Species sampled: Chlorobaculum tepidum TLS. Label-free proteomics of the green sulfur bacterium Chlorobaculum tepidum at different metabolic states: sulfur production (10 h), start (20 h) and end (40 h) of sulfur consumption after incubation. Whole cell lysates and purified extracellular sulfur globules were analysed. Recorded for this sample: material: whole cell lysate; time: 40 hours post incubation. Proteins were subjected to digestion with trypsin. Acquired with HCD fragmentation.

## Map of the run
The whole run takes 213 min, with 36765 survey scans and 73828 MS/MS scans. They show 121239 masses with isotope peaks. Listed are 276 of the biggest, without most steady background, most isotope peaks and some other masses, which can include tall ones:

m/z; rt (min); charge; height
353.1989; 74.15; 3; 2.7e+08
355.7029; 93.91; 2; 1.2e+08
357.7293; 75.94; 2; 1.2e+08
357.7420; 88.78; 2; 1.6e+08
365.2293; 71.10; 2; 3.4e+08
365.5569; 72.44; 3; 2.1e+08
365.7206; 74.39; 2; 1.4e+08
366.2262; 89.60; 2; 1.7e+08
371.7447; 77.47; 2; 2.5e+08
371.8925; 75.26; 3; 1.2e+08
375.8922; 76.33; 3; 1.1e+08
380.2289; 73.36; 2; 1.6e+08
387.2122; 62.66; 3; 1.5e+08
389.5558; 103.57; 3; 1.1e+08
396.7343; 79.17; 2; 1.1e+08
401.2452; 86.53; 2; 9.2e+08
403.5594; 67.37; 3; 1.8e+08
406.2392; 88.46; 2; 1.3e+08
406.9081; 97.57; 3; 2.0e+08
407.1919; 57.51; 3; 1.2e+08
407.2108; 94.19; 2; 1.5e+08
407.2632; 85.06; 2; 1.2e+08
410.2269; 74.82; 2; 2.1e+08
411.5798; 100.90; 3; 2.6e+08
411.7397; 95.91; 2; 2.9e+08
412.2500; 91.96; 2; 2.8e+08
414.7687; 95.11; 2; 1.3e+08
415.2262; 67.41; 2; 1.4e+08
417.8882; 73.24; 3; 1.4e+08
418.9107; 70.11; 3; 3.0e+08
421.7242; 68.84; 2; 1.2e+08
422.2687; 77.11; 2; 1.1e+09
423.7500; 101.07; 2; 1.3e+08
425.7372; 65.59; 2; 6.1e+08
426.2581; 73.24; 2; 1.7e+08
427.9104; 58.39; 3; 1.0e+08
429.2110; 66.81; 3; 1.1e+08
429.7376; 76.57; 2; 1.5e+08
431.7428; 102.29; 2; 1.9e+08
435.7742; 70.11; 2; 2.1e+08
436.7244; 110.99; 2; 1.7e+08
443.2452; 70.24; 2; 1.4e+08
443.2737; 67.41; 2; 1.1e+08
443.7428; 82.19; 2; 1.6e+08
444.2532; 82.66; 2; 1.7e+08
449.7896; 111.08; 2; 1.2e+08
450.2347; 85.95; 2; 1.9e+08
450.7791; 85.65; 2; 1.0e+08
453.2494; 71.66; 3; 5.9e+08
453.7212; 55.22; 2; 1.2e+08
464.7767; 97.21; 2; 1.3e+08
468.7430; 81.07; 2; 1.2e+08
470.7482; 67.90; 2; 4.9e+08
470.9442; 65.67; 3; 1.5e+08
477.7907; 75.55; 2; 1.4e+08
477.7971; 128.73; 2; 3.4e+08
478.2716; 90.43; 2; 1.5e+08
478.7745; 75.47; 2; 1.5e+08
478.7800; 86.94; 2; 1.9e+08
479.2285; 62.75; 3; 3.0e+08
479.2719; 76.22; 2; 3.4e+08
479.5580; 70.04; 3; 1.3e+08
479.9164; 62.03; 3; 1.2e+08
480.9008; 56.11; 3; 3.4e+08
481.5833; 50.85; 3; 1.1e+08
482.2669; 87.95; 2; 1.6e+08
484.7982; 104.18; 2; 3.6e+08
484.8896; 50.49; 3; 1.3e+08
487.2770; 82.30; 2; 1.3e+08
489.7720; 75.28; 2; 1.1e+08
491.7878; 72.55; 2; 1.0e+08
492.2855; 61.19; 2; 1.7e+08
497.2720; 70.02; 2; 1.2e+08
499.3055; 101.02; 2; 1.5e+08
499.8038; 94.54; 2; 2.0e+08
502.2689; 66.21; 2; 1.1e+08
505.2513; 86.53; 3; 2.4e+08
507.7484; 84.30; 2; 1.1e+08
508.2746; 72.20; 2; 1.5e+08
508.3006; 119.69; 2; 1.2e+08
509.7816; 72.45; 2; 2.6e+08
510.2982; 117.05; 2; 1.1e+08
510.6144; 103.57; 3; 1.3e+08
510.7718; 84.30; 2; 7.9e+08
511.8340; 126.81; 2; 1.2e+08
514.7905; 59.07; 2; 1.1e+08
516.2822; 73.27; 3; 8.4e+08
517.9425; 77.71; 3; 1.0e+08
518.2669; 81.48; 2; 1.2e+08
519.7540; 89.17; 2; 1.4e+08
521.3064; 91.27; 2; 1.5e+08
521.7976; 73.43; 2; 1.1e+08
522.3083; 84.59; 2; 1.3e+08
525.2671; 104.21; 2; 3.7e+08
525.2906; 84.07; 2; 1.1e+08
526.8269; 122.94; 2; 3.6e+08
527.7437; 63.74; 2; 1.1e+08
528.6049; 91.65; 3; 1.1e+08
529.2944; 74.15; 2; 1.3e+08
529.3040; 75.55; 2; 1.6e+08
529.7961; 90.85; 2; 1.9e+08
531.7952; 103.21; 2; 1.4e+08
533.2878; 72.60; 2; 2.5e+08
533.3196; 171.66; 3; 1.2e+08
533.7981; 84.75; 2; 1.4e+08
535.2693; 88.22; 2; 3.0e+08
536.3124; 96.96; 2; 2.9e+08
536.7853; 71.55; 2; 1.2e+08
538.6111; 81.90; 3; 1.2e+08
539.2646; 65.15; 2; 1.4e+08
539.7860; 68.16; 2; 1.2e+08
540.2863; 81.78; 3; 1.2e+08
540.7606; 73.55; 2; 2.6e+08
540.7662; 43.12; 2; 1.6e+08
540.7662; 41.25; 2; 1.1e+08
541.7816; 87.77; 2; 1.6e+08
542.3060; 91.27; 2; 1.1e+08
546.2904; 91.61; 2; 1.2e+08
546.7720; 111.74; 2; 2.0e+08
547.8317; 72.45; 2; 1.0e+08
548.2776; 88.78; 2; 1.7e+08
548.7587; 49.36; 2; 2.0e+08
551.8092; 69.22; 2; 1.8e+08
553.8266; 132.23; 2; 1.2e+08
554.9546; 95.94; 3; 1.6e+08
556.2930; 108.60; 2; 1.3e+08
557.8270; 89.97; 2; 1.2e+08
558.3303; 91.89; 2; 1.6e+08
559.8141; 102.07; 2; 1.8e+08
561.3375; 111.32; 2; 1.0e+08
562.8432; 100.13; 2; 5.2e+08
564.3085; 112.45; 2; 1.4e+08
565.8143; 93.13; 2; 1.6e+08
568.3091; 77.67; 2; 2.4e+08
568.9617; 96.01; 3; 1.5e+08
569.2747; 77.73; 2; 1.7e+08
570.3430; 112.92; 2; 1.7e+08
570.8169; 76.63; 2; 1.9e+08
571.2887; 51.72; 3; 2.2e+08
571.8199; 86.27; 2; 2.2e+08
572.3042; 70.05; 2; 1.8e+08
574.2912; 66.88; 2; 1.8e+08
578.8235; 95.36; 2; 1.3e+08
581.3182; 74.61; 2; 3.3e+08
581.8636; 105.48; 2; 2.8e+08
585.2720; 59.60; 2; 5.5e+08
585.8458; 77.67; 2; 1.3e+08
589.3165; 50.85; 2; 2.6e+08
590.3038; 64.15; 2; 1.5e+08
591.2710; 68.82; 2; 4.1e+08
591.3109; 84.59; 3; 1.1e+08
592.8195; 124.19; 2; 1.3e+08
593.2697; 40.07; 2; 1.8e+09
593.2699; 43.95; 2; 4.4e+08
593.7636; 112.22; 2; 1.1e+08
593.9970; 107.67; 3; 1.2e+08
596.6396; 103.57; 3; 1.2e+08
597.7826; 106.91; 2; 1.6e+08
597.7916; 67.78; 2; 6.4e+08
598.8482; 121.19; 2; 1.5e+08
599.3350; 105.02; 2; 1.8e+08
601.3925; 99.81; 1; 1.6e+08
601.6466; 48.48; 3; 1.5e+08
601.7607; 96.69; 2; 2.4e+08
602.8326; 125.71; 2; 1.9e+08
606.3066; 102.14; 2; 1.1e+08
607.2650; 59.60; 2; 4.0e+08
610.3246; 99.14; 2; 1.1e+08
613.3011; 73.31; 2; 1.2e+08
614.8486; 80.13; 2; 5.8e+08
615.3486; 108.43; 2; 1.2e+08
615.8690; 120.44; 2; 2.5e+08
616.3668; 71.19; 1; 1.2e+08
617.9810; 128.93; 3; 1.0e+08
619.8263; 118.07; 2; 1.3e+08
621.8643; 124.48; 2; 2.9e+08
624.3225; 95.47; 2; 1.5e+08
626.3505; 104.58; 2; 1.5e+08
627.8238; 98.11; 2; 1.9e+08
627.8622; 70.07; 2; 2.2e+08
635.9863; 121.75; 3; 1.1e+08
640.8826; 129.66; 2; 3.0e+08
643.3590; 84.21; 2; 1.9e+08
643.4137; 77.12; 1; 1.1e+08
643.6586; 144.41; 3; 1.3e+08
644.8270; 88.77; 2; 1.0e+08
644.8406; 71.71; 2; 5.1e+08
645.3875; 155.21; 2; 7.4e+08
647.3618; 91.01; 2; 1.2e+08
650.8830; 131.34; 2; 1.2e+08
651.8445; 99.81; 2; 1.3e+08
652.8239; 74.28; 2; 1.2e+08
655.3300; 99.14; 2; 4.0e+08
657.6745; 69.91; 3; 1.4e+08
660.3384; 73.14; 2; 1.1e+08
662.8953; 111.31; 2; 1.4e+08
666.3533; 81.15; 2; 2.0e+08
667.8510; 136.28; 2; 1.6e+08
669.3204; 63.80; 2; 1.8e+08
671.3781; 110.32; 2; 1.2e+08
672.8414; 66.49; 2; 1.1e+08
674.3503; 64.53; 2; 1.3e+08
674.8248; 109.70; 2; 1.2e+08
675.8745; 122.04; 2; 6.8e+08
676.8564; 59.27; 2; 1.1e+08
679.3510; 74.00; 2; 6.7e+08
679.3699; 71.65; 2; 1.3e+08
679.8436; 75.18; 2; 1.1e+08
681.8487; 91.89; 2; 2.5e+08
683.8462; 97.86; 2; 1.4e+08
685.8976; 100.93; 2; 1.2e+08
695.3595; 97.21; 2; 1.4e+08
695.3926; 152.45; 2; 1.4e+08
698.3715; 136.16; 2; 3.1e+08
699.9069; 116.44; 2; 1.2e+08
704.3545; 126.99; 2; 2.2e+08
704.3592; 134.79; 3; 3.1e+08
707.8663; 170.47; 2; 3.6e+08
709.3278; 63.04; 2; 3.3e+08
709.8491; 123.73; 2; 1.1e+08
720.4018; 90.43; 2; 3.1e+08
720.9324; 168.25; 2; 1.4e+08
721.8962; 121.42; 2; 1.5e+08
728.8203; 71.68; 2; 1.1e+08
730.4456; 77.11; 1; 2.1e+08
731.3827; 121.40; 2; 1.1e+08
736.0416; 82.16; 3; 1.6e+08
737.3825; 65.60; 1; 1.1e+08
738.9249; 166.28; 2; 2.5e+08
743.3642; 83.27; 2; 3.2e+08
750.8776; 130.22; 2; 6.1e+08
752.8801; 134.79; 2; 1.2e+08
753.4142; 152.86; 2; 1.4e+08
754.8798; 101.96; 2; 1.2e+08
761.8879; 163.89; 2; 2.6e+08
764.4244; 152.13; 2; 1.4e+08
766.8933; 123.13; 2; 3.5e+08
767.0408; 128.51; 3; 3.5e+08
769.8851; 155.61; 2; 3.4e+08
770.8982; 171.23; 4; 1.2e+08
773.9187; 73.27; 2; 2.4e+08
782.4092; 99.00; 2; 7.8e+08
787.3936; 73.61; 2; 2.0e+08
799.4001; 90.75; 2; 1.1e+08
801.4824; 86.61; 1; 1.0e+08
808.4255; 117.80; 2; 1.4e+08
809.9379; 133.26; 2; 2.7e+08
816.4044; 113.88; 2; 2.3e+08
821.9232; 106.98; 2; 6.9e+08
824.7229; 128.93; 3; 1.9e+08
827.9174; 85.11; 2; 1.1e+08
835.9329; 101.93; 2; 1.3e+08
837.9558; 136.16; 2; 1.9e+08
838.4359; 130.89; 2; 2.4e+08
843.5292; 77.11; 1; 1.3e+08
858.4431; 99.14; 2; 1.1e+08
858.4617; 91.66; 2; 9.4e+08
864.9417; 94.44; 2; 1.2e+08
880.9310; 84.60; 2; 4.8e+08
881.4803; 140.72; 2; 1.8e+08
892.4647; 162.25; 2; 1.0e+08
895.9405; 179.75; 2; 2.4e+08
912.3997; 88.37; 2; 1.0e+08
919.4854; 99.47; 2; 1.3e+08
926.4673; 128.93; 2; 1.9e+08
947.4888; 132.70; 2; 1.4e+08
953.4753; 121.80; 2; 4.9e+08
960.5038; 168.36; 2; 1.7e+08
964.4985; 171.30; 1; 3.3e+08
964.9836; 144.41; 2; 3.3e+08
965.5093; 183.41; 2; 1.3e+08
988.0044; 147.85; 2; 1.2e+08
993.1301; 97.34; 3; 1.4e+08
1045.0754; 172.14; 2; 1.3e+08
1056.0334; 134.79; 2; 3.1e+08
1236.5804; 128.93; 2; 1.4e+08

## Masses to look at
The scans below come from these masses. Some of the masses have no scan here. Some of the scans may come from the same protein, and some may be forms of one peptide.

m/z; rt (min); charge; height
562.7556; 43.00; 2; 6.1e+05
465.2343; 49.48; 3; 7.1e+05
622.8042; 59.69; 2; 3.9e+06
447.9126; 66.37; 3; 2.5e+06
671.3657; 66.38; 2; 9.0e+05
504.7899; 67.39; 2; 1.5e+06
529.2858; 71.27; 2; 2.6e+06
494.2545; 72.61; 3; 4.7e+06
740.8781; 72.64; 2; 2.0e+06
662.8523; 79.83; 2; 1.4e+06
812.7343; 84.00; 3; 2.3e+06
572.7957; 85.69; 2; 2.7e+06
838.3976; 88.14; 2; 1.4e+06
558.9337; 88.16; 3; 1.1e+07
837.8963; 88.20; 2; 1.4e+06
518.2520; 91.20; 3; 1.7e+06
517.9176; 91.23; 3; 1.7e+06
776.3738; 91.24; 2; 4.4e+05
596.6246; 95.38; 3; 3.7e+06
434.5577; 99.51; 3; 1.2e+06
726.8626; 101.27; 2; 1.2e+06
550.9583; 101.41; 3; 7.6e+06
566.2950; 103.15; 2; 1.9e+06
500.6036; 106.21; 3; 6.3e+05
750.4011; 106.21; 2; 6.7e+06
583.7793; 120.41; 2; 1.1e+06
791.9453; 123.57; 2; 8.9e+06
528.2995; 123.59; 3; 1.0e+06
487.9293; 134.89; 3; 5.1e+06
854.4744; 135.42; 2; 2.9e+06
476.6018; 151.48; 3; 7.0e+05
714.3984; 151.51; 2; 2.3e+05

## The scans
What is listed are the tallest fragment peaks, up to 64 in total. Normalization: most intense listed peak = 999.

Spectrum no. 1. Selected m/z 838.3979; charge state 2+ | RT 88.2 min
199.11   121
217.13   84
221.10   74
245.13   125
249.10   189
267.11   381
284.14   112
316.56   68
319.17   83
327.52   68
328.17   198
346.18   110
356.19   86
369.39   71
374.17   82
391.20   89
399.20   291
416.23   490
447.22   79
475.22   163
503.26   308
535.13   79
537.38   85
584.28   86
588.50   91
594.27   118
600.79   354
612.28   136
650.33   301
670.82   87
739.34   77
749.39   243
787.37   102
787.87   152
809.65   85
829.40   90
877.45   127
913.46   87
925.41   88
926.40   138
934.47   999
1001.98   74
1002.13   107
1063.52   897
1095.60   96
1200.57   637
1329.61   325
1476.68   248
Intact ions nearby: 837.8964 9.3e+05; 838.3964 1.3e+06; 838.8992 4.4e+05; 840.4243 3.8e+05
Sequence: TPFEHEGQVFSPGSR as its M+1 isotope
Probability correct: 0.99
From: site-specific DNA-methyltransferase (adenine-specific) (CT1729, Q8KBQ5)
Peaks accounted for:
  319.17 y3
  416.23 y4
  503.26 y5
  650.33 y6
  749.39 y7
  877.45 y8
  934.47 y9
  1063.52 y10
  1200.57 y11
  600.79 y11^2
  1329.61 y12
  1476.68 y13
  787.37 y14^2
  199.11 b2
  346.18 b3
  475.22 b4
  612.28 b5
  926.40 b8
  399.20 y4-NH3
  328.17 b3-H2O
  594.27 b5-H2O
  447.22 a4
  584.28 a5
  217.13 PF-CO internal
  245.13 PF internal
  249.10 EH-H2O internal
  267.11 EH internal
  374.17 PFE internal
  787.87 y14^2 isotope

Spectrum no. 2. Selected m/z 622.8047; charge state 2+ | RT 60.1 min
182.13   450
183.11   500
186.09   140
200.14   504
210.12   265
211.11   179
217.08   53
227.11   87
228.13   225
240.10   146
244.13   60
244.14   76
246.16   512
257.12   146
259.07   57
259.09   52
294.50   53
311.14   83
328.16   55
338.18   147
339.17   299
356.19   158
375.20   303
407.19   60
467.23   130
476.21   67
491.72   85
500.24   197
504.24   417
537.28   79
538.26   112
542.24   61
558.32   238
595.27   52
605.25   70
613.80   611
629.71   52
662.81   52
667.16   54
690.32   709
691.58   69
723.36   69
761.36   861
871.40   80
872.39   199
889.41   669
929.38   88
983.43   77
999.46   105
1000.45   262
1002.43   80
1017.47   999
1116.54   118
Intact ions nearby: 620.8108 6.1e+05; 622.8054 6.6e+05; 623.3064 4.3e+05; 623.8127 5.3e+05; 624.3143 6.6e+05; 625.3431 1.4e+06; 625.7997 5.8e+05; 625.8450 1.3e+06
Sequence: QVQQAWEEAR
Probability correct: 0.99
From: site-specific DNA-methyltransferase (adenine-specific) (CT1729, Q8KBQ5)
Peaks accounted for:
  246.16 y2
  375.20 y3
  504.24 y4
  690.32 y5
  761.36 y6
  889.41 y7
  1017.47 y8
  1116.54 y9
  228.13 b2
  356.19 b3
  871.40 y7-H2O
  872.39 y7-NH3
  1000.45 y8-NH3
  500.24 y8-H2O^2
  210.12 b2-H2O
  211.11 b2-NH3
  338.18 b3-H2O
  339.17 b3-NH3
  467.23 b4-NH3
  537.28 b5-H2O
  538.26 b5-NH3
  723.36 b6-H2O
  200.14 a2
  613.80 prec-H2O^2
  257.12 QQ internal
  259.09 EE internal
  328.16 QQA internal

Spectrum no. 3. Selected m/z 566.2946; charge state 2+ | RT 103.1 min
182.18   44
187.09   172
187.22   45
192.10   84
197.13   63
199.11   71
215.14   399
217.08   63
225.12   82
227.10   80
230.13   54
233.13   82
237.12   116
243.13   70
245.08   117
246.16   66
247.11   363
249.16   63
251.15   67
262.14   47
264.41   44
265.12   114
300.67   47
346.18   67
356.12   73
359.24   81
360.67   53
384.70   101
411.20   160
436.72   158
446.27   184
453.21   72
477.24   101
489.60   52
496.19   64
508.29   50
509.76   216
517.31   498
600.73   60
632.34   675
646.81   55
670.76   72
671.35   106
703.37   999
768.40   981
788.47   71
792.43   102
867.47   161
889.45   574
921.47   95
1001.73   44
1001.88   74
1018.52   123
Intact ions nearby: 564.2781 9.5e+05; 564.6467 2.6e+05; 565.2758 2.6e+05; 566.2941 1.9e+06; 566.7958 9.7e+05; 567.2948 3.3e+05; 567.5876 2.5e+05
Sequence: ELWADASIAR
Probability correct: 0.99
From: site-specific DNA-methyltransferase (adenine-specific) (CT1729, Q8KBQ5)
Peaks accounted for:
  246.16 y2
  359.24 y3
  446.27 y4
  517.31 y5
  632.34 y6
  703.37 y7
  889.45 y8
  243.13 b2
  436.72 y8-NH3^2
  225.12 b2-H2O
  411.20 b3-H2O
  215.14 a2
Looks chimeric with: YTVPYGLYR, 2+, precursor 566.30. Ions: b2 265.12, y4 508.29, y5 671.35, y6 768.40, y7 867.47

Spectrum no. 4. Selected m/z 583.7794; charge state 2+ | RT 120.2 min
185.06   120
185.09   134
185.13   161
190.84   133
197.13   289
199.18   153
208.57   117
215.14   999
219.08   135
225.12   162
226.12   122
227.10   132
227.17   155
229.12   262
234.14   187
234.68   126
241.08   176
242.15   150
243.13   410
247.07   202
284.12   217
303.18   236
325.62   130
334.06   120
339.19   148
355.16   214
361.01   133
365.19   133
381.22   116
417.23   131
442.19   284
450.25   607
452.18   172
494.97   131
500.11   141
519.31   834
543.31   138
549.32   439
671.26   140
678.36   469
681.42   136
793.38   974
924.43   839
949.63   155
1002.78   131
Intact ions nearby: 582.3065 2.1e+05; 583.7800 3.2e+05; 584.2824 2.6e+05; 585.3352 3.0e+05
Sequence: ELMDEVFGAR
Probability correct: 0.99
From: site-specific DNA-methyltransferase (adenine-specific) (CT1729, Q8KBQ5)
Peaks accounted for:
  303.18 y3
  450.25 y4
  549.32 y5
  678.36 y6
  793.38 y7
  924.43 y8
  243.13 b2
  225.12 b2-H2O
  215.14 a2
  219.08 MD-CO internal
  229.12 EV internal
  247.07 MD internal

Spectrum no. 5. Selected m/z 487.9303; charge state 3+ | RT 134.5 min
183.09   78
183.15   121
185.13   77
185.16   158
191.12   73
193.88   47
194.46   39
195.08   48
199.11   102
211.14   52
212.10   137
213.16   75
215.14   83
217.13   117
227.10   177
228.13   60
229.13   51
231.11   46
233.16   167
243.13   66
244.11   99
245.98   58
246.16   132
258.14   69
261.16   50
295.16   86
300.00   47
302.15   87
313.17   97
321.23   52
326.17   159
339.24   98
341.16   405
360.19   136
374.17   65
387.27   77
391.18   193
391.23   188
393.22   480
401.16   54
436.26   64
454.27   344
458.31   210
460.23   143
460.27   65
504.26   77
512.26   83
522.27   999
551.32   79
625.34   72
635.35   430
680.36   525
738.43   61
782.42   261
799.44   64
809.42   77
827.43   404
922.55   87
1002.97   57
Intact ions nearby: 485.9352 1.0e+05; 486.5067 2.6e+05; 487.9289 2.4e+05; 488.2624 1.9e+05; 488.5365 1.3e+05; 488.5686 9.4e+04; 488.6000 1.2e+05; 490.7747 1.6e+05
Sequence: KPLDPEFLEFAR
Probability correct: 0.99
From: site-specific DNA-methyltransferase (adenine-specific) (CT1729, Q8KBQ5)
Peaks accounted for:
  246.16 y2
  393.22 y3
  522.27 y4
  635.35 y5
  782.42 y6
  339.24 b3
  454.27 b4
  551.32 b5
  680.36 b6
  827.43 b7
  229.13 y2-NH3
  504.26 y4-H2O
  321.23 b3-H2O
  436.26 b4-H2O
  809.42 b7-H2O
  799.44 a7
  183.15 PL-CO internal
  199.11 PE-CO internal
  211.14 PL internal
  215.14 LE-CO internal
  227.10 PE internal
  233.16 FL-CO internal
  243.13 LE internal
  261.16 FL internal
  326.17 PLD internal
  374.17 PEF internal

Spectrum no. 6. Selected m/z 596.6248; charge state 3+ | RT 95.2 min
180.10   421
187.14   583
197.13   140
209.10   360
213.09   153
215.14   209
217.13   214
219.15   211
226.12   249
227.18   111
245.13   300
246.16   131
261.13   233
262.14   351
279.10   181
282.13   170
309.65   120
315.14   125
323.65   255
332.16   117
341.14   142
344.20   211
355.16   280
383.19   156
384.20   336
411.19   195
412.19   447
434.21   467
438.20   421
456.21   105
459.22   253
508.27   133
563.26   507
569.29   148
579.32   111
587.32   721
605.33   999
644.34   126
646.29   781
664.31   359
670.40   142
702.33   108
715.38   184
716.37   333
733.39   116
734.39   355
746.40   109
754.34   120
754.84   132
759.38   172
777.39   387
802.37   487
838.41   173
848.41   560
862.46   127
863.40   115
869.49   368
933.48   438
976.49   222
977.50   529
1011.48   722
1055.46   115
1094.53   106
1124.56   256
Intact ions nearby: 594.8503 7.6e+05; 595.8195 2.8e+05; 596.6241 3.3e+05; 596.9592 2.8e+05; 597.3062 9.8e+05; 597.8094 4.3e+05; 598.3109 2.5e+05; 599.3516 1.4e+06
Sequence: HAPQETLYDQPFVDK
Probability correct: 0.99
From: site-specific DNA-methyltransferase (adenine-specific) (CT1729, Q8KBQ5)
Peaks accounted for:
  262.14 y2
  508.27 y4
  605.33 y5
  733.39 y6
  848.41 y7
  1011.48 y8
  1124.56 y9
  209.10 b2
  434.21 b4
  563.26 b5
  282.13 b5^2
  664.31 b6
  777.39 b7
  587.32 y5-H2O
  715.38 y6-H2O
  716.37 y6-NH3
  646.29 b6-H2O
  323.65 b6-H2O^2
  759.38 b7-H2O
  187.14 TL-CO internal
  197.13 TL-H2O internal
  215.14 TL internal
  217.13 PF-CO internal
  226.12 PQ internal
  245.13 PF internal
  279.10 YD internal
  341.14 DQP internal
  344.20 PFV internal
  355.16 PQE internal
  456.21 PQET internal
  459.22 PFVD internal
  569.29 PQETL internal

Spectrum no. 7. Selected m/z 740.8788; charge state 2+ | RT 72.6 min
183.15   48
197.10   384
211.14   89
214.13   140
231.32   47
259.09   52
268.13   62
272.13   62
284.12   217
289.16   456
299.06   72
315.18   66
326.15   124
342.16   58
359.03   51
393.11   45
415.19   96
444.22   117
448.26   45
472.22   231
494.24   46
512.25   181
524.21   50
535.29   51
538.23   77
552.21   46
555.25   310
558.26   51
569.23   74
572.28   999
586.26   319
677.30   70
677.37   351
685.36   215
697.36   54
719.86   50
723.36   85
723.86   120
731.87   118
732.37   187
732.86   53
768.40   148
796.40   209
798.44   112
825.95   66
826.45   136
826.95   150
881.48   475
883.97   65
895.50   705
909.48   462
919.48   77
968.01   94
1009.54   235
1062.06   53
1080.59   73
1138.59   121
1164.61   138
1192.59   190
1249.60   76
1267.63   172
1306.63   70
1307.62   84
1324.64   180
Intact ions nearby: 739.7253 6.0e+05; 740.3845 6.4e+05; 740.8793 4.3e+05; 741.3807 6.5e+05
Sequence: GREENPLLPGEGGR
Probability correct: 0.99
From: site-specific DNA-methyltransferase (adenine-specific) (CT1729, Q8KBQ5)
Peaks accounted for:
  289.16 y3
  572.28 y6
  685.36 y7
  798.44 y8
  895.50 y9
  448.26 y9^2
  1009.54 y10
  1138.59 y11
  1267.63 y12
  214.13 b2
  472.22 b4
  586.26 b5
  796.40 b7
  909.48 b8
  1192.59 b11
  1306.63 b13
  272.13 y3-NH3
  555.25 y6-NH3
  197.10 b2-NH3
  326.15 b3-NH3
  569.23 b5-NH3
  315.18 a3
  444.22 a4
  558.26 a5
  768.40 a7
  881.48 a8
  1164.61 a11
  731.87 prec-H2O^2
  732.37 prec-NH3^2
  183.15 PL-CO internal
  211.14 PL internal
  259.09 EE internal
  284.12 PGE internal
  415.19 REE internal

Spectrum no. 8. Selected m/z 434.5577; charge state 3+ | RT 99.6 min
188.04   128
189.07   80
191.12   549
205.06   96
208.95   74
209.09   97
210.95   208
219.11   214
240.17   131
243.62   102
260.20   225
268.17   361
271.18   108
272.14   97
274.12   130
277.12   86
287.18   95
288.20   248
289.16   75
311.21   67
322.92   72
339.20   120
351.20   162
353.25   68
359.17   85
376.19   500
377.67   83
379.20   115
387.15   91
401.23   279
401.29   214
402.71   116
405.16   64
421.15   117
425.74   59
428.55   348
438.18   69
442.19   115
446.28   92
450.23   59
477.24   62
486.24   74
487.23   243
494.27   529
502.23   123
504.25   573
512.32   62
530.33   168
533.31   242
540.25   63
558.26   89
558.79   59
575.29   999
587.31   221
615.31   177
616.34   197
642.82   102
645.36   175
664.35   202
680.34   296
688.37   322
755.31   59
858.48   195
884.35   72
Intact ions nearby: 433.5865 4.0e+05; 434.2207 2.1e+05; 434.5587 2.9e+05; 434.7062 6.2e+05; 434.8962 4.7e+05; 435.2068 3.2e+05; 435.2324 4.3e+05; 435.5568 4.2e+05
Sequence: QGEWRDELLR
Probability correct: 0.99
From: site-specific DNA-methyltransferase (adenine-specific) (CT1729, Q8KBQ5)
Peaks accounted for:
  288.20 y2
  401.29 y3
  530.33 y4
  645.36 y5
  401.23 y6^2
  494.27 y7^2
  558.79 y8^2
  587.31 y9^2
  271.18 y2-NH3
  512.32 y4-H2O
  755.31 b6-NH3
  377.67 b6-H2O^2
  884.35 b7-NH3
  442.19 b7-H2O^2
  428.55 prec-H2O^3

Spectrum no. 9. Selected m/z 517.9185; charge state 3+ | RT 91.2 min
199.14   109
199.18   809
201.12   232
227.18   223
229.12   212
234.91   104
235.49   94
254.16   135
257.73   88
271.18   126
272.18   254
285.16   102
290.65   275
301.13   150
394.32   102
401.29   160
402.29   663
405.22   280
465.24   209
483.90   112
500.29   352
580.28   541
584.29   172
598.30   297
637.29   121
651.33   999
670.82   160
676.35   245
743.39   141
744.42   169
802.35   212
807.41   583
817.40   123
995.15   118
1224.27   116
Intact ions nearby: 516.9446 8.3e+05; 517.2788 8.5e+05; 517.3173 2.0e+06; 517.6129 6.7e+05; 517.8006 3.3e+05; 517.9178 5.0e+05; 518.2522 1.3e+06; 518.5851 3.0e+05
Sequence: RPGEGTM[Oxidation]GVWNGFK
Probability correct: 0.90
From: site-specific DNA-methyltransferase (adenine-specific) (CT1729, Q8KBQ5)
Peaks accounted for:
  465.24 y4
  651.33 y5
  807.41 y7
  254.16 b2
  598.30 b6
  802.35 b8
  580.28 b6-H2O
  290.65 b6-H2O^2

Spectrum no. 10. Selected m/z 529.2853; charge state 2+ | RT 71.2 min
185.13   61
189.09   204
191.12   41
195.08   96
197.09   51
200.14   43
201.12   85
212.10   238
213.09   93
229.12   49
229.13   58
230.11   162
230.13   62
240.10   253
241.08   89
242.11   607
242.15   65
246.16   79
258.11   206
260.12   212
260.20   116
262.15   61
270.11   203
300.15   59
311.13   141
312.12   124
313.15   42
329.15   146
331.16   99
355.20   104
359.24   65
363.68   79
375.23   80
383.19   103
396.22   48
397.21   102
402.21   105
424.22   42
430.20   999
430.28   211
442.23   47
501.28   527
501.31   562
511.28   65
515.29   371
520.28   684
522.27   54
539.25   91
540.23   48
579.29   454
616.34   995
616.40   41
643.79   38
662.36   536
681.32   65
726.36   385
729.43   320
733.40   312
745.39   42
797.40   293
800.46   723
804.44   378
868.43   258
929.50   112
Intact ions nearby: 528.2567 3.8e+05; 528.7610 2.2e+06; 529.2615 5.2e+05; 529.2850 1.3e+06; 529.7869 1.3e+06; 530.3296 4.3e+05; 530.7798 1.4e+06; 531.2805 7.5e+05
Sequence: QEAIDAAIAR
Probability correct: 0.99
From: site-specific DNA-methyltransferase (adenine-specific) (CT1729, Q8KBQ5)
Peaks accounted for:
  246.16 y2
  359.24 y3
  430.28 y4
  501.31 y5
  616.34 y6
  729.43 y7
  800.46 y8
  929.50 y9
  258.11 b2
  329.15 b3
  442.23 b4
  229.13 y2-NH3
  240.10 b2-H2O
  241.08 b2-NH3
  311.13 b3-H2O
  312.12 b3-NH3
  424.22 b4-H2O
  539.25 b5-H2O
  540.23 b5-NH3
  681.32 b7-H2O
  230.11 a2
  520.28 prec-H2O^2
  300.15 AID internal
Looks chimeric with: STAAFGM[Oxidation]LSR, 2+, precursor 528.76. Ions: b2 189.09, b3 260.12, y2 262.15, b4 331.16, y3 375.23, y4 522.27, y5 579.29, y6 726.36, y7 797.40, y8 868.43

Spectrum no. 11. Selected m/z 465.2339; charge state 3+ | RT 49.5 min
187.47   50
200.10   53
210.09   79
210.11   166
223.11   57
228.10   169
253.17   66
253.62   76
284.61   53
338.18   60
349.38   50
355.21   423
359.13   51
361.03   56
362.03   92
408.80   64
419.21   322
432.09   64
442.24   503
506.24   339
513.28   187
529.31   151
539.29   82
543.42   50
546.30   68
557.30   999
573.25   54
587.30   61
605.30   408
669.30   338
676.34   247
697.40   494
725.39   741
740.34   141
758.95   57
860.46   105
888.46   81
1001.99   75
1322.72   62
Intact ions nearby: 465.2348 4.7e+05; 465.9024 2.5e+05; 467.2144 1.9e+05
Sequence: IRETGPAYSPM[Oxidation]R
Probability correct: 0.90
From: site-specific DNA-methyltransferase (adenine-specific) (CT1729, Q8KBQ5)
Peaks accounted for:
  419.21 y3
  210.11 y3^2
  506.24 y4
  253.62 y4^2
  669.30 y5
  740.34 y6
  557.30 b5
  725.39 b7
  888.46 b8
  355.21 y3-CH4SO
  442.24 y4-CH4SO
  605.30 y5-CH4SO
  676.34 y6-CH4SO
  253.17 b2-NH3
  539.29 b5-H2O
  529.31 a5
  697.40 a7
  860.46 a8

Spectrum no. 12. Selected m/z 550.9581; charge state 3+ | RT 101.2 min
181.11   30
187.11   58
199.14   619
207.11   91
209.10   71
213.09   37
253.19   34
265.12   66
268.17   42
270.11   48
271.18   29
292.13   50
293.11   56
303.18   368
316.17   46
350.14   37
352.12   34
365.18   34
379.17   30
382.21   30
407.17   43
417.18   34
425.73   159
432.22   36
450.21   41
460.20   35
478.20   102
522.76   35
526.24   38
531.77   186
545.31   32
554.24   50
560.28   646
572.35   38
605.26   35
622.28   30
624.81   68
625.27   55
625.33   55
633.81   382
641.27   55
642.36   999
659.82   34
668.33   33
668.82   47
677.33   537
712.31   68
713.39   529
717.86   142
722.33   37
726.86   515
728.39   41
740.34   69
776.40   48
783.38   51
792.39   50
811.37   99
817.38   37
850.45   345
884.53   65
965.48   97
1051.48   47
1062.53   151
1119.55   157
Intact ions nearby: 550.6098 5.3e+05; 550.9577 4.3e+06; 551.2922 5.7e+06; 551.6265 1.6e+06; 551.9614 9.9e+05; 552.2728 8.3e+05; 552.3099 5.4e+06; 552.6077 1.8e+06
Sequence: VVVSFGPDHAPLEQR
Probability correct: 0.99
From: site-specific DNA-methyltransferase (adenine-specific) (CT1729, Q8KBQ5)
Peaks accounted for:
  303.18 y2
  432.22 y3
  545.31 y4
  642.36 y5
  713.39 y6
  850.45 y7
  425.73 y7^2
  965.48 y8
  1062.53 y9
  531.77 y9^2
  1119.55 y10
  560.28 y10^2
  633.81 y11^2
  677.33 y12^2
  726.86 y13^2
  776.40 y14^2
  199.14 b2
  625.33 y5-NH3
  522.76 y9-H2O^2
  624.81 y11-H2O^2
  668.33 y12-H2O^2
  668.82 y12-NH3^2
  717.86 y13-H2O^2
  181.11 HA-CO internal
  187.11 VS internal
  209.10 HA internal
  213.09 PD internal
  270.11 GPD internal
  292.13 SFG internal
  350.14 PDH internal
  407.17 GPDH internal
  417.18 FGPD internal

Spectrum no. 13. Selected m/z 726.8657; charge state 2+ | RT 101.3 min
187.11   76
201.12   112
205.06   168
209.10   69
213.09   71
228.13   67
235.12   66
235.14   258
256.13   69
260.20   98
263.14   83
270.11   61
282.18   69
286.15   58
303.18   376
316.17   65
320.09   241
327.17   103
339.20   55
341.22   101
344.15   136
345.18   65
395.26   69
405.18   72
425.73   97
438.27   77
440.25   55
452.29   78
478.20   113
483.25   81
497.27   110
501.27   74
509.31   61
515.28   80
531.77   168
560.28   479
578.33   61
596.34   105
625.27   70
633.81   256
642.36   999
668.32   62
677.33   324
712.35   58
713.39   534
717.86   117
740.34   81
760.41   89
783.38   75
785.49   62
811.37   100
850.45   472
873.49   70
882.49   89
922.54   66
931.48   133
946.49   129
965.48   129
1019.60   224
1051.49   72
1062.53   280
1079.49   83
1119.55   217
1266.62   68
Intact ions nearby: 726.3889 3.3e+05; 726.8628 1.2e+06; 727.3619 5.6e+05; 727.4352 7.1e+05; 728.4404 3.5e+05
Relative to scan 12, this peptide measures about 198.14 Da lighter. Shared peaks include that scan's y7^2, y8, y9, y9^2, y10, y10^2, y11^2 and y12^2.
Sequence: VSFGPDHAPLEQR
Probability correct: 0.99
From: site-specific DNA-methyltransferase (adenine-specific) (CT1729, Q8KBQ5)
Peaks accounted for:
  303.18 y2
  642.36 y5
  713.39 y6
  850.45 y7
  425.73 y7^2
  965.48 y8
  1062.53 y9
  531.77 y9^2
  1119.55 y10
  560.28 y10^2
  1266.62 y11
  633.81 y11^2
  677.33 y12^2
  187.11 b2
  740.34 b7
  811.37 b8
  286.15 y2-NH3
  668.32 y12-H2O^2
  316.17 b3-H2O
  712.35 a7
  783.38 a8
  717.86 prec-H2O^2
  209.10 HA internal
  213.09 PD internal
  270.11 GPD internal
  282.18 APL internal

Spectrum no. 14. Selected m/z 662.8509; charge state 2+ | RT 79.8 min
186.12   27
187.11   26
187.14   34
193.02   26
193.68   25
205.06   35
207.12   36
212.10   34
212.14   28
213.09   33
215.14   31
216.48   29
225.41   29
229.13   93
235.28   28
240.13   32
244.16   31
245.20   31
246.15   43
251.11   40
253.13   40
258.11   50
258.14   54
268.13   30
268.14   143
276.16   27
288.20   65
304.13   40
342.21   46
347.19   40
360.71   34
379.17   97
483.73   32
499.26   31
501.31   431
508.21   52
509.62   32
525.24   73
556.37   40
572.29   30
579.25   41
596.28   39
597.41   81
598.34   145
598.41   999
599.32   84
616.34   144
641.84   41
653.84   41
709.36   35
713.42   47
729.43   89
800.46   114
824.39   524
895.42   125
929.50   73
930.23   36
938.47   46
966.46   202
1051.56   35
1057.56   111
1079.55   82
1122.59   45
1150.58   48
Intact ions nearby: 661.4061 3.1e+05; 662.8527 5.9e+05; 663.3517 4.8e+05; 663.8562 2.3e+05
Against scan 10, this peptide measures about 267.13 Da heavier. Recurring here: scan 10's y2, y5, y6, y7, y8 and y9. Shifted by that mass: scan 10's b2 to 525.24 (b4 here), b3 to 596.28 (b5 here), b4 to 709.36 (b6 here).
Sequence: [Gln->pyro-Glu]-QRQEAIDAAIAR
Probability correct: 0.99
From: site-specific DNA-methyltransferase (adenine-specific) (CT1729, Q8KBQ5)
Peaks accounted for:
  246.15 y2
  501.31 y5
  616.34 y6
  729.43 y7
  800.46 y8
  929.50 y9
  1057.56 y10
  268.14 b2
  525.24 b4
  596.28 b5
  709.36 b6
  824.39 b7
  895.42 b8
  966.46 b9
  483.73 b9^2
  1079.55 b10
  1150.58 b11
  229.13 y2-NH3
  342.21 y3-NH3
  599.32 y6-NH3
  251.11 b2-NH3
  379.17 b3-NH3
  508.21 b4-NH3
  579.25 b5-NH3
  938.47 a9
  1122.59 a11
  653.84 prec-H2O^2
  258.11 QE internal

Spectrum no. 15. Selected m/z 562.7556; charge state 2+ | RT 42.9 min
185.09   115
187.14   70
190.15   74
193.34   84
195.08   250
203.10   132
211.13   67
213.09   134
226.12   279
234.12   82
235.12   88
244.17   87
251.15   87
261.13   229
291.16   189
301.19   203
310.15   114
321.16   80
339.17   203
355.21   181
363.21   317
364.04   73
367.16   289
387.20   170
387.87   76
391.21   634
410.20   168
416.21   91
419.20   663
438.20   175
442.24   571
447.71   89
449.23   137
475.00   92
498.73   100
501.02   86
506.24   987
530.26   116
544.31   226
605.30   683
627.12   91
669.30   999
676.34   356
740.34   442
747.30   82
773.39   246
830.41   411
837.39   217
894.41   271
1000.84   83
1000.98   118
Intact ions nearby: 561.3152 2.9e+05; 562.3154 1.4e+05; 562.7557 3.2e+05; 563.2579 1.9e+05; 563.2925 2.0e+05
Against scan 11, the neutral mass is about 269.18 Da lighter. Shared peaks include scan 11's y3, y4, y5 and y6.
Sequence: ETGPAYSPM[Oxidation]R
Probability correct: 0.99
From: site-specific DNA-methyltransferase (adenine-specific) (CT1729, Q8KBQ5)
Peaks accounted for:
  419.20 y3
  506.24 y4
  669.30 y5
  740.34 y6
  837.39 y7
  894.41 y8
  447.71 y8^2
  355.21 y3-CH4SO
  442.24 y4-CH4SO
  605.30 y5-CH4SO
  676.34 y6-CH4SO
  773.39 y7-CH4SO
  830.41 y8-CH4SO
  213.09 b2-H2O
  367.16 b4-H2O
  438.20 b5-H2O
  203.10 a2
  226.12 GPA internal

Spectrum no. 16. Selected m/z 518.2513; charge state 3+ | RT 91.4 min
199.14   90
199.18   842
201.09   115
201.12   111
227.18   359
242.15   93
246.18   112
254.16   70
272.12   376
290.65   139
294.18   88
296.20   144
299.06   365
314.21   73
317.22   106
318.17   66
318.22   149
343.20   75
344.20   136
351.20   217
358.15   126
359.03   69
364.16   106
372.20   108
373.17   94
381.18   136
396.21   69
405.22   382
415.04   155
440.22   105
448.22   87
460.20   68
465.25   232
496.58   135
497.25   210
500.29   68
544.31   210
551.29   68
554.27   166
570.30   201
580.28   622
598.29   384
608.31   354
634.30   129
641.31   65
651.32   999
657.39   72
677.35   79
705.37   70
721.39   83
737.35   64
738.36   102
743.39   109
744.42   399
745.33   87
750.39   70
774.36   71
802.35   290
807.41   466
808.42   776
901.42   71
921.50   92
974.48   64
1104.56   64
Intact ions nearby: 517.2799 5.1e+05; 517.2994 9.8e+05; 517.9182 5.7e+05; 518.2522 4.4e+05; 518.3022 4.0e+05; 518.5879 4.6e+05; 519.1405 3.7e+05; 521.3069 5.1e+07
Sequence: RPGEGTM[Oxidation]GVWNGFK as its M+1 isotope
Probability correct: 0.99
From: site-specific DNA-methyltransferase (adenine-specific) (CT1729, Q8KBQ5)
Peaks accounted for:
  294.18 y2
  351.20 y3
  465.25 y4
  651.32 y5
  750.39 y6
  807.41 y7
  254.16 b2
  440.22 b4
  497.25 b5
  598.29 b6
  745.33 b7
  373.17 b7^2
  802.35 b8
  901.42 b9
  448.22 y4-NH3
  634.30 y5-NH3
  580.28 b6-H2O
  290.65 b6-H2O^2
  364.16 b7-H2O^2
  738.36 b8-CH4SO
  570.30 a6
  774.36 a8
  496.58 prec-CH4SO^3
  358.15 WNG internal
  808.42 y7 isotope

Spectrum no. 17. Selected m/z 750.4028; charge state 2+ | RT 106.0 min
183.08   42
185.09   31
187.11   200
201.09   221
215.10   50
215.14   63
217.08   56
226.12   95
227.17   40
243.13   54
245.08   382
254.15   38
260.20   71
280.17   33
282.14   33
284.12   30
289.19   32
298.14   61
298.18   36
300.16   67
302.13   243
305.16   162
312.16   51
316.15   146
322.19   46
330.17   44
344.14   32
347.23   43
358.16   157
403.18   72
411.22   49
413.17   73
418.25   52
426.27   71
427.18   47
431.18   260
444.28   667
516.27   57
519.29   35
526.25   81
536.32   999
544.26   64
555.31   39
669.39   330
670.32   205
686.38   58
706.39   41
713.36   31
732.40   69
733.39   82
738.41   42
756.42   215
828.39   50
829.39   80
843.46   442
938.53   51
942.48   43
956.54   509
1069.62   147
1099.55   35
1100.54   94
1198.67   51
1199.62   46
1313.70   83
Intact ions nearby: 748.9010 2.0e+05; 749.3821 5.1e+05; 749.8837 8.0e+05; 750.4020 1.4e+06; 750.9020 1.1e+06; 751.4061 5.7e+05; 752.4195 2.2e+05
Sequence: SVDEILSSPQPSLK
Probability correct: 0.99
From: site-specific DNA-methyltransferase (adenine-specific) (CT1729, Q8KBQ5)
Peaks accounted for:
  260.20 y2
  347.23 y3
  444.28 y4
  669.39 y6
  756.42 y7
  843.46 y8
  956.54 y9
  1069.62 y10
  1198.67 y11
  1313.70 y12
  187.11 b2
  302.13 b3
  431.18 b4
  544.26 b5
  426.27 y4-H2O
  555.31 y5-NH3
  738.41 y7-H2O
  938.53 y9-H2O
  284.12 b3-H2O
  413.17 b4-H2O
  526.25 b5-H2O
  403.18 a4
  516.27 a5
  185.09 SP internal
  215.10 VD internal
  215.14 EI-CO internal
  217.08 DE-CO internal
  226.12 PQ internal
  227.17 IL internal
  243.13 EI internal
  245.08 DE internal
  280.17 PSL-H2O internal
  298.18 PSL internal
  344.14 VDE internal
  358.16 DEI internal

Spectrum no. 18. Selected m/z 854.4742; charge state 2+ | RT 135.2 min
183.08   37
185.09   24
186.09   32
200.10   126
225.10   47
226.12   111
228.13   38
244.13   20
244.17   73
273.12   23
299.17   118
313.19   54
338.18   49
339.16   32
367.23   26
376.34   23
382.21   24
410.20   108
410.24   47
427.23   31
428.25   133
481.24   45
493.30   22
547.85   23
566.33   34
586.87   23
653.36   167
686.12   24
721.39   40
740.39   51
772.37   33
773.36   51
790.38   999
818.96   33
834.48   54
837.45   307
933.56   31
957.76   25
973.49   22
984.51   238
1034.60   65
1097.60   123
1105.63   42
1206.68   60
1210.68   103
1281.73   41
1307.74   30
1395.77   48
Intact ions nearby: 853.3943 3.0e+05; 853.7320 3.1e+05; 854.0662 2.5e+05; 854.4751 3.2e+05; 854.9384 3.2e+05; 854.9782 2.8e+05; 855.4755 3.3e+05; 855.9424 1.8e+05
Sequence: AQLNALLFPSPQPSPK
Probability correct: 0.99
From: site-specific DNA-methyltransferase (adenine-specific) (CT1729, Q8KBQ5)
Peaks accounted for:
  244.17 y2
  428.25 y4
  653.36 y6
  740.39 y7
  837.45 y8
  984.51 y9
  1097.60 y10
  1210.68 y11
  1281.73 y12
  1395.77 y13
  818.96 y15^2
  200.10 b2
  313.19 b3
  427.23 b4
  410.24 y4-H2O
  183.08 b2-NH3
  410.20 b4-NH3
  481.24 b5-NH3
  185.09 PS internal
  186.09 NA internal
  226.12 PQ internal
  228.13 LN internal
  299.17 LNA internal

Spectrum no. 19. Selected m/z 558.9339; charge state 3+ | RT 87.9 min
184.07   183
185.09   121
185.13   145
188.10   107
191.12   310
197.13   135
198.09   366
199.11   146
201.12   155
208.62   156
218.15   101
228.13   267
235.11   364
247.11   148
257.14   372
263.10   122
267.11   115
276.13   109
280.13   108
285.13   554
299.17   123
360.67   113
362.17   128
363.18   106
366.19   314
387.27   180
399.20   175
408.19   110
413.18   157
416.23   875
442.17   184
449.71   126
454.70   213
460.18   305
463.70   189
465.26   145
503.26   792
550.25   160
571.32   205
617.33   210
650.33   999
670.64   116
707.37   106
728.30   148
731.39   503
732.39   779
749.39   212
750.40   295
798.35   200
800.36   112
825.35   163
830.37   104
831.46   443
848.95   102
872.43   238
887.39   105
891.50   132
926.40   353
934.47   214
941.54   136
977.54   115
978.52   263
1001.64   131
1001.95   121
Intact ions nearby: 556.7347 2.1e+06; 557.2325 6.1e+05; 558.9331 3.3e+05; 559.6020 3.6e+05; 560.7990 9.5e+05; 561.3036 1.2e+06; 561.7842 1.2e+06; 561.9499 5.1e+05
Sequence: TPFEHEGQVFSPGSR
Probability correct: 0.99
From: site-specific DNA-methyltransferase (adenine-specific) (CT1729, Q8KBQ5)
Peaks accounted for:
  416.23 y4
  208.62 y4^2
  503.26 y5
  650.33 y6
  749.39 y7
  934.47 y9
  199.11 b2
  798.35 b7
  926.40 b8
  463.70 b8^2
  399.20 y4-NH3
  731.39 y7-H2O
  366.19 y7-H2O^2
  454.70 b8-H2O^2

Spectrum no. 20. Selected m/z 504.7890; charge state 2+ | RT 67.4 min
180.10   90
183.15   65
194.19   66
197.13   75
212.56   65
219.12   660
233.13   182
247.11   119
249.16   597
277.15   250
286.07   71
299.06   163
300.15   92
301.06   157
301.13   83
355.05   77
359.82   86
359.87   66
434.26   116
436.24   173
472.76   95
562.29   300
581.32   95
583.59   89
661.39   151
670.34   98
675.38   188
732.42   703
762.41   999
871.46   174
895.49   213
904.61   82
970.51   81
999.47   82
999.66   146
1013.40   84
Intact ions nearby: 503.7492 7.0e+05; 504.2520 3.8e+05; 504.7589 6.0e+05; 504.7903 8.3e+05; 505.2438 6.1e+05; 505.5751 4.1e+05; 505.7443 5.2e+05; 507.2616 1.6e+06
Sequence: LYAVQTSVK
Probability correct: 0.99
From: site-specific DNA-methyltransferase (adenine-specific) (CT1729, Q8KBQ5)
Peaks accounted for:
  434.26 y4
  661.39 y6
  732.42 y7
  895.49 y8
  277.15 b2
  249.16 a2

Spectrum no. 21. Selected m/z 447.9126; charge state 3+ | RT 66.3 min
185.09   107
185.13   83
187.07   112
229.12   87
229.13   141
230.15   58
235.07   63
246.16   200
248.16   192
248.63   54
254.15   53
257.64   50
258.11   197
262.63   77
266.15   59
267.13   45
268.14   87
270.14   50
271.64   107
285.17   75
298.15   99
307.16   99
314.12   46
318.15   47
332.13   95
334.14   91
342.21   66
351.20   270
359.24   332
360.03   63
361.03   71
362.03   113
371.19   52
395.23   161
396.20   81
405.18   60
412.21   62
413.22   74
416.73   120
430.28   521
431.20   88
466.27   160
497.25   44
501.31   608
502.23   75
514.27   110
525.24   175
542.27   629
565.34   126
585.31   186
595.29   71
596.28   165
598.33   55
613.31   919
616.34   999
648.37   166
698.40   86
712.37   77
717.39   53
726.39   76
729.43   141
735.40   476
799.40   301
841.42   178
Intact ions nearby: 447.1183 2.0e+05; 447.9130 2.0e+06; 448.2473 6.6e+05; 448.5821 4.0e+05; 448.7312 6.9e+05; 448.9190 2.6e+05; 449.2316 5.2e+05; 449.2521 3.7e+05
Relative to scan 14, this peptide measures about 17.03 Da heavier. Recurring here: that scan's y2, y5, y6 and y7. Shifted by that mass: scan 14's b2 to 285.17, b4 to 542.27, b5 to 613.31, b6 to 726.39, b7 to 841.42.
Sequence: QRQEAIDAAIAR
Probability correct: 0.99
From: site-specific DNA-methyltransferase (adenine-specific) (CT1729, Q8KBQ5)
Peaks accounted for:
  246.16 y2
  359.24 y3
  430.28 y4
  501.31 y5
  616.34 y6
  729.43 y7
  285.17 b2
  413.22 b3
  542.27 b4
  271.64 b4^2
  613.31 b5
  307.16 b5^2
  726.39 b6
  841.42 b7
  229.13 y2-NH3
  342.21 y3-NH3
  598.33 y6-H2O
  268.14 b2-NH3
  396.20 b3-NH3
  525.24 b4-NH3
  262.63 b4-H2O^2
  595.29 b5-H2O
  596.28 b5-NH3
  298.15 b5-H2O^2
  412.21 b7-H2O^2
  514.27 a4
  585.31 a5
  698.40 a6
  185.13 AI internal
  187.07 DA internal
  229.12 ID internal
  258.11 QE internal
  371.19 AIDA internal

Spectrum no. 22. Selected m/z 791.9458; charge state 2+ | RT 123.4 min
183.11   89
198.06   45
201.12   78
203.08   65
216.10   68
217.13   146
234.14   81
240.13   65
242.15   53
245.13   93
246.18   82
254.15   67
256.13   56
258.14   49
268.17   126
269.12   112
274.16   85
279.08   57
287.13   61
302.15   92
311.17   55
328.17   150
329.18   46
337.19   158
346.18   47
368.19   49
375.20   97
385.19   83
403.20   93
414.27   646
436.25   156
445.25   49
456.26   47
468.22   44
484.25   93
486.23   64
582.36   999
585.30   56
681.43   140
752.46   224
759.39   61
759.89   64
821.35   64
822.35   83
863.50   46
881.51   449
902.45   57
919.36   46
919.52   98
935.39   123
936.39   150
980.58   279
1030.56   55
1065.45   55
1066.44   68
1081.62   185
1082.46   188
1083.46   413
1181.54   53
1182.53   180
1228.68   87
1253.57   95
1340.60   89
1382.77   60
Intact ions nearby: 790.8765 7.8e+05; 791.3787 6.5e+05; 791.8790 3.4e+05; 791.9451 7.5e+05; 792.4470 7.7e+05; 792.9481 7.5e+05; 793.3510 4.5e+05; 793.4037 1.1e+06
Sequence: VTGPFTVEAVPAPAVK
Probability correct: 0.99
From: site-specific DNA-methyltransferase (adenine-specific) (CT1729, Q8KBQ5)
Peaks accounted for:
  246.18 y2
  414.27 y4
  582.36 y6
  681.43 y7
  752.46 y8
  881.51 y9
  980.58 y10
  1081.62 y11
  1228.68 y12
  1382.77 y14
  201.12 b2
  258.14 b3
  863.50 y9-H2O
  183.11 b2-H2O
  240.13 b3-H2O
  337.19 b4-H2O
  484.25 b5-H2O
  585.30 b6-H2O
  217.13 PF-CO internal
  245.13 PF internal
  256.13 TGP internal
  268.17 AVP internal
  302.15 GPF internal
  328.17 PFT-H2O internal
  346.18 PFT internal
  403.20 TGPF internal
  436.25 PAPAV internal
  445.25 PFTV internal

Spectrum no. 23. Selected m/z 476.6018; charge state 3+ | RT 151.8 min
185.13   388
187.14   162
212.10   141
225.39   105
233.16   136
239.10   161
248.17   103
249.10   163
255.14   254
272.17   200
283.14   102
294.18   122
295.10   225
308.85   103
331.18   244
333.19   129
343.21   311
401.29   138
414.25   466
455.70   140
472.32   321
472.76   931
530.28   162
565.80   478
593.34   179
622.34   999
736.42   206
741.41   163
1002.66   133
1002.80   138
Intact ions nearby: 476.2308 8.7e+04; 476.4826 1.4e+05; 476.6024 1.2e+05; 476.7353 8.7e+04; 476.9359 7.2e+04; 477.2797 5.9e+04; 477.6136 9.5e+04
Sequence: ALLADWWQLRR
Probability correct: 0.90
From: site-specific DNA-methyltransferase (adenine-specific) (CT1729, Q8KBQ5)
Peaks accounted for:
  472.76 y6^2
  530.28 y7^2
  565.80 y8^2
  622.34 y9^2
  185.13 b2

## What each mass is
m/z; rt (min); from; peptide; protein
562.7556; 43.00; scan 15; ETGPAYSPM[Oxidation]R; site-specific DNA-methyltransferase (adenine-specific) (Q8KBQ5)
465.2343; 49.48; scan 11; IRETGPAYSPM[Oxidation]R; site-specific DNA-methyltransferase (adenine-specific) (Q8KBQ5)
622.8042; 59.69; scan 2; QVQQAWEEAR; site-specific DNA-methyltransferase (adenine-specific) (Q8KBQ5)
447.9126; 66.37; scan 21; QRQEAIDAAIAR; site-specific DNA-methyltransferase (adenine-specific) (Q8KBQ5)
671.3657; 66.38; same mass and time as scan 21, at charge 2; QRQEAIDAAIAR; site-specific DNA-methyltransferase (adenine-specific) (Q8KBQ5)
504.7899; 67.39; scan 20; LYAVQTSVK; site-specific DNA-methyltransferase (adenine-specific) (Q8KBQ5)
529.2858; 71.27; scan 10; QEAIDAAIAR; site-specific DNA-methyltransferase (adenine-specific) (Q8KBQ5)
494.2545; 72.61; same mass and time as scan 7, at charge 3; GREENPLLPGEGGR; site-specific DNA-methyltransferase (adenine-specific) (Q8KBQ5)
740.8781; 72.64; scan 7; GREENPLLPGEGGR; site-specific DNA-methyltransferase (adenine-specific) (Q8KBQ5)
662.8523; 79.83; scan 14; [Gln->pyro-Glu]-QRQEAIDAAIAR; site-specific DNA-methyltransferase (adenine-specific) (Q8KBQ5)
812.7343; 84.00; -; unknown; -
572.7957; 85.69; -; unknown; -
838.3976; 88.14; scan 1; TPFEHEGQVFSPGSR as its M+1 isotope; site-specific DNA-methyltransferase (adenine-specific) (Q8KBQ5)
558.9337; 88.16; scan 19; TPFEHEGQVFSPGSR; site-specific DNA-methyltransferase (adenine-specific) (Q8KBQ5)
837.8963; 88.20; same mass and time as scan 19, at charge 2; TPFEHEGQVFSPGSR; site-specific DNA-methyltransferase (adenine-specific) (Q8KBQ5)
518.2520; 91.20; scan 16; RPGEGTM[Oxidation]GVWNGFK as its M+1 isotope; site-specific DNA-methyltransferase (adenine-specific) (Q8KBQ5)
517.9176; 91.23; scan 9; RPGEGTM[Oxidation]GVWNGFK; site-specific DNA-methyltransferase (adenine-specific) (Q8KBQ5)
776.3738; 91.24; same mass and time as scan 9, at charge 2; RPGEGTM[Oxidation]GVWNGFK; site-specific DNA-methyltransferase (adenine-specific) (Q8KBQ5)
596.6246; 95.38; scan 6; HAPQETLYDQPFVDK; site-specific DNA-methyltransferase (adenine-specific) (Q8KBQ5)
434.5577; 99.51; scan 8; QGEWRDELLR; site-specific DNA-methyltransferase (adenine-specific) (Q8KBQ5)
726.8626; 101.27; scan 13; VSFGPDHAPLEQR; site-specific DNA-methyltransferase (adenine-specific) (Q8KBQ5)
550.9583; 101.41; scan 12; VVVSFGPDHAPLEQR; site-specific DNA-methyltransferase (adenine-specific) (Q8KBQ5)
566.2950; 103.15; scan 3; ELWADASIAR; site-specific DNA-methyltransferase (adenine-specific) (Q8KBQ5)
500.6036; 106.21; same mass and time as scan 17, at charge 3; SVDEILSSPQPSLK; site-specific DNA-methyltransferase (adenine-specific) (Q8KBQ5)
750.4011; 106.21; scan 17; SVDEILSSPQPSLK; site-specific DNA-methyltransferase (adenine-specific) (Q8KBQ5)
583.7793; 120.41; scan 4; ELMDEVFGAR; site-specific DNA-methyltransferase (adenine-specific) (Q8KBQ5)
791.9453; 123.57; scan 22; VTGPFTVEAVPAPAVK; site-specific DNA-methyltransferase (adenine-specific) (Q8KBQ5)
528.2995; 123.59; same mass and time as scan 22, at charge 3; VTGPFTVEAVPAPAVK; site-specific DNA-methyltransferase (adenine-specific) (Q8KBQ5)
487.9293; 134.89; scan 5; KPLDPEFLEFAR; site-specific DNA-methyltransferase (adenine-specific) (Q8KBQ5)
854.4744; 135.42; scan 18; AQLNALLFPSPQPSPK; site-specific DNA-methyltransferase (adenine-specific) (Q8KBQ5)
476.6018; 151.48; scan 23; ALLADWWQLRR; site-specific DNA-methyltransferase (adenine-specific) (Q8KBQ5)
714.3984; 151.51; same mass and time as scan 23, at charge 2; ALLADWWQLRR; site-specific DNA-methyltransferase (adenine-specific) (Q8KBQ5)

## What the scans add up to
- Scans 1, 2, 3, 4, 5, 6, 7, 8, 9, 10, 11, 12, 13, 14, 15, 16, 17, 18, 19, 20, 21, 22 and 23: 20 peptides of site-specific DNA-methyltransferase (adenine-specific) (CT1729, Q8KBQ5). These scans cover residues 254-263, 331-345, 401-409, 500-513, 547-562, 575-588, 613-650, 655-684, 707-718, 833-842, 849-858 and 899-935 of its 1122 residues.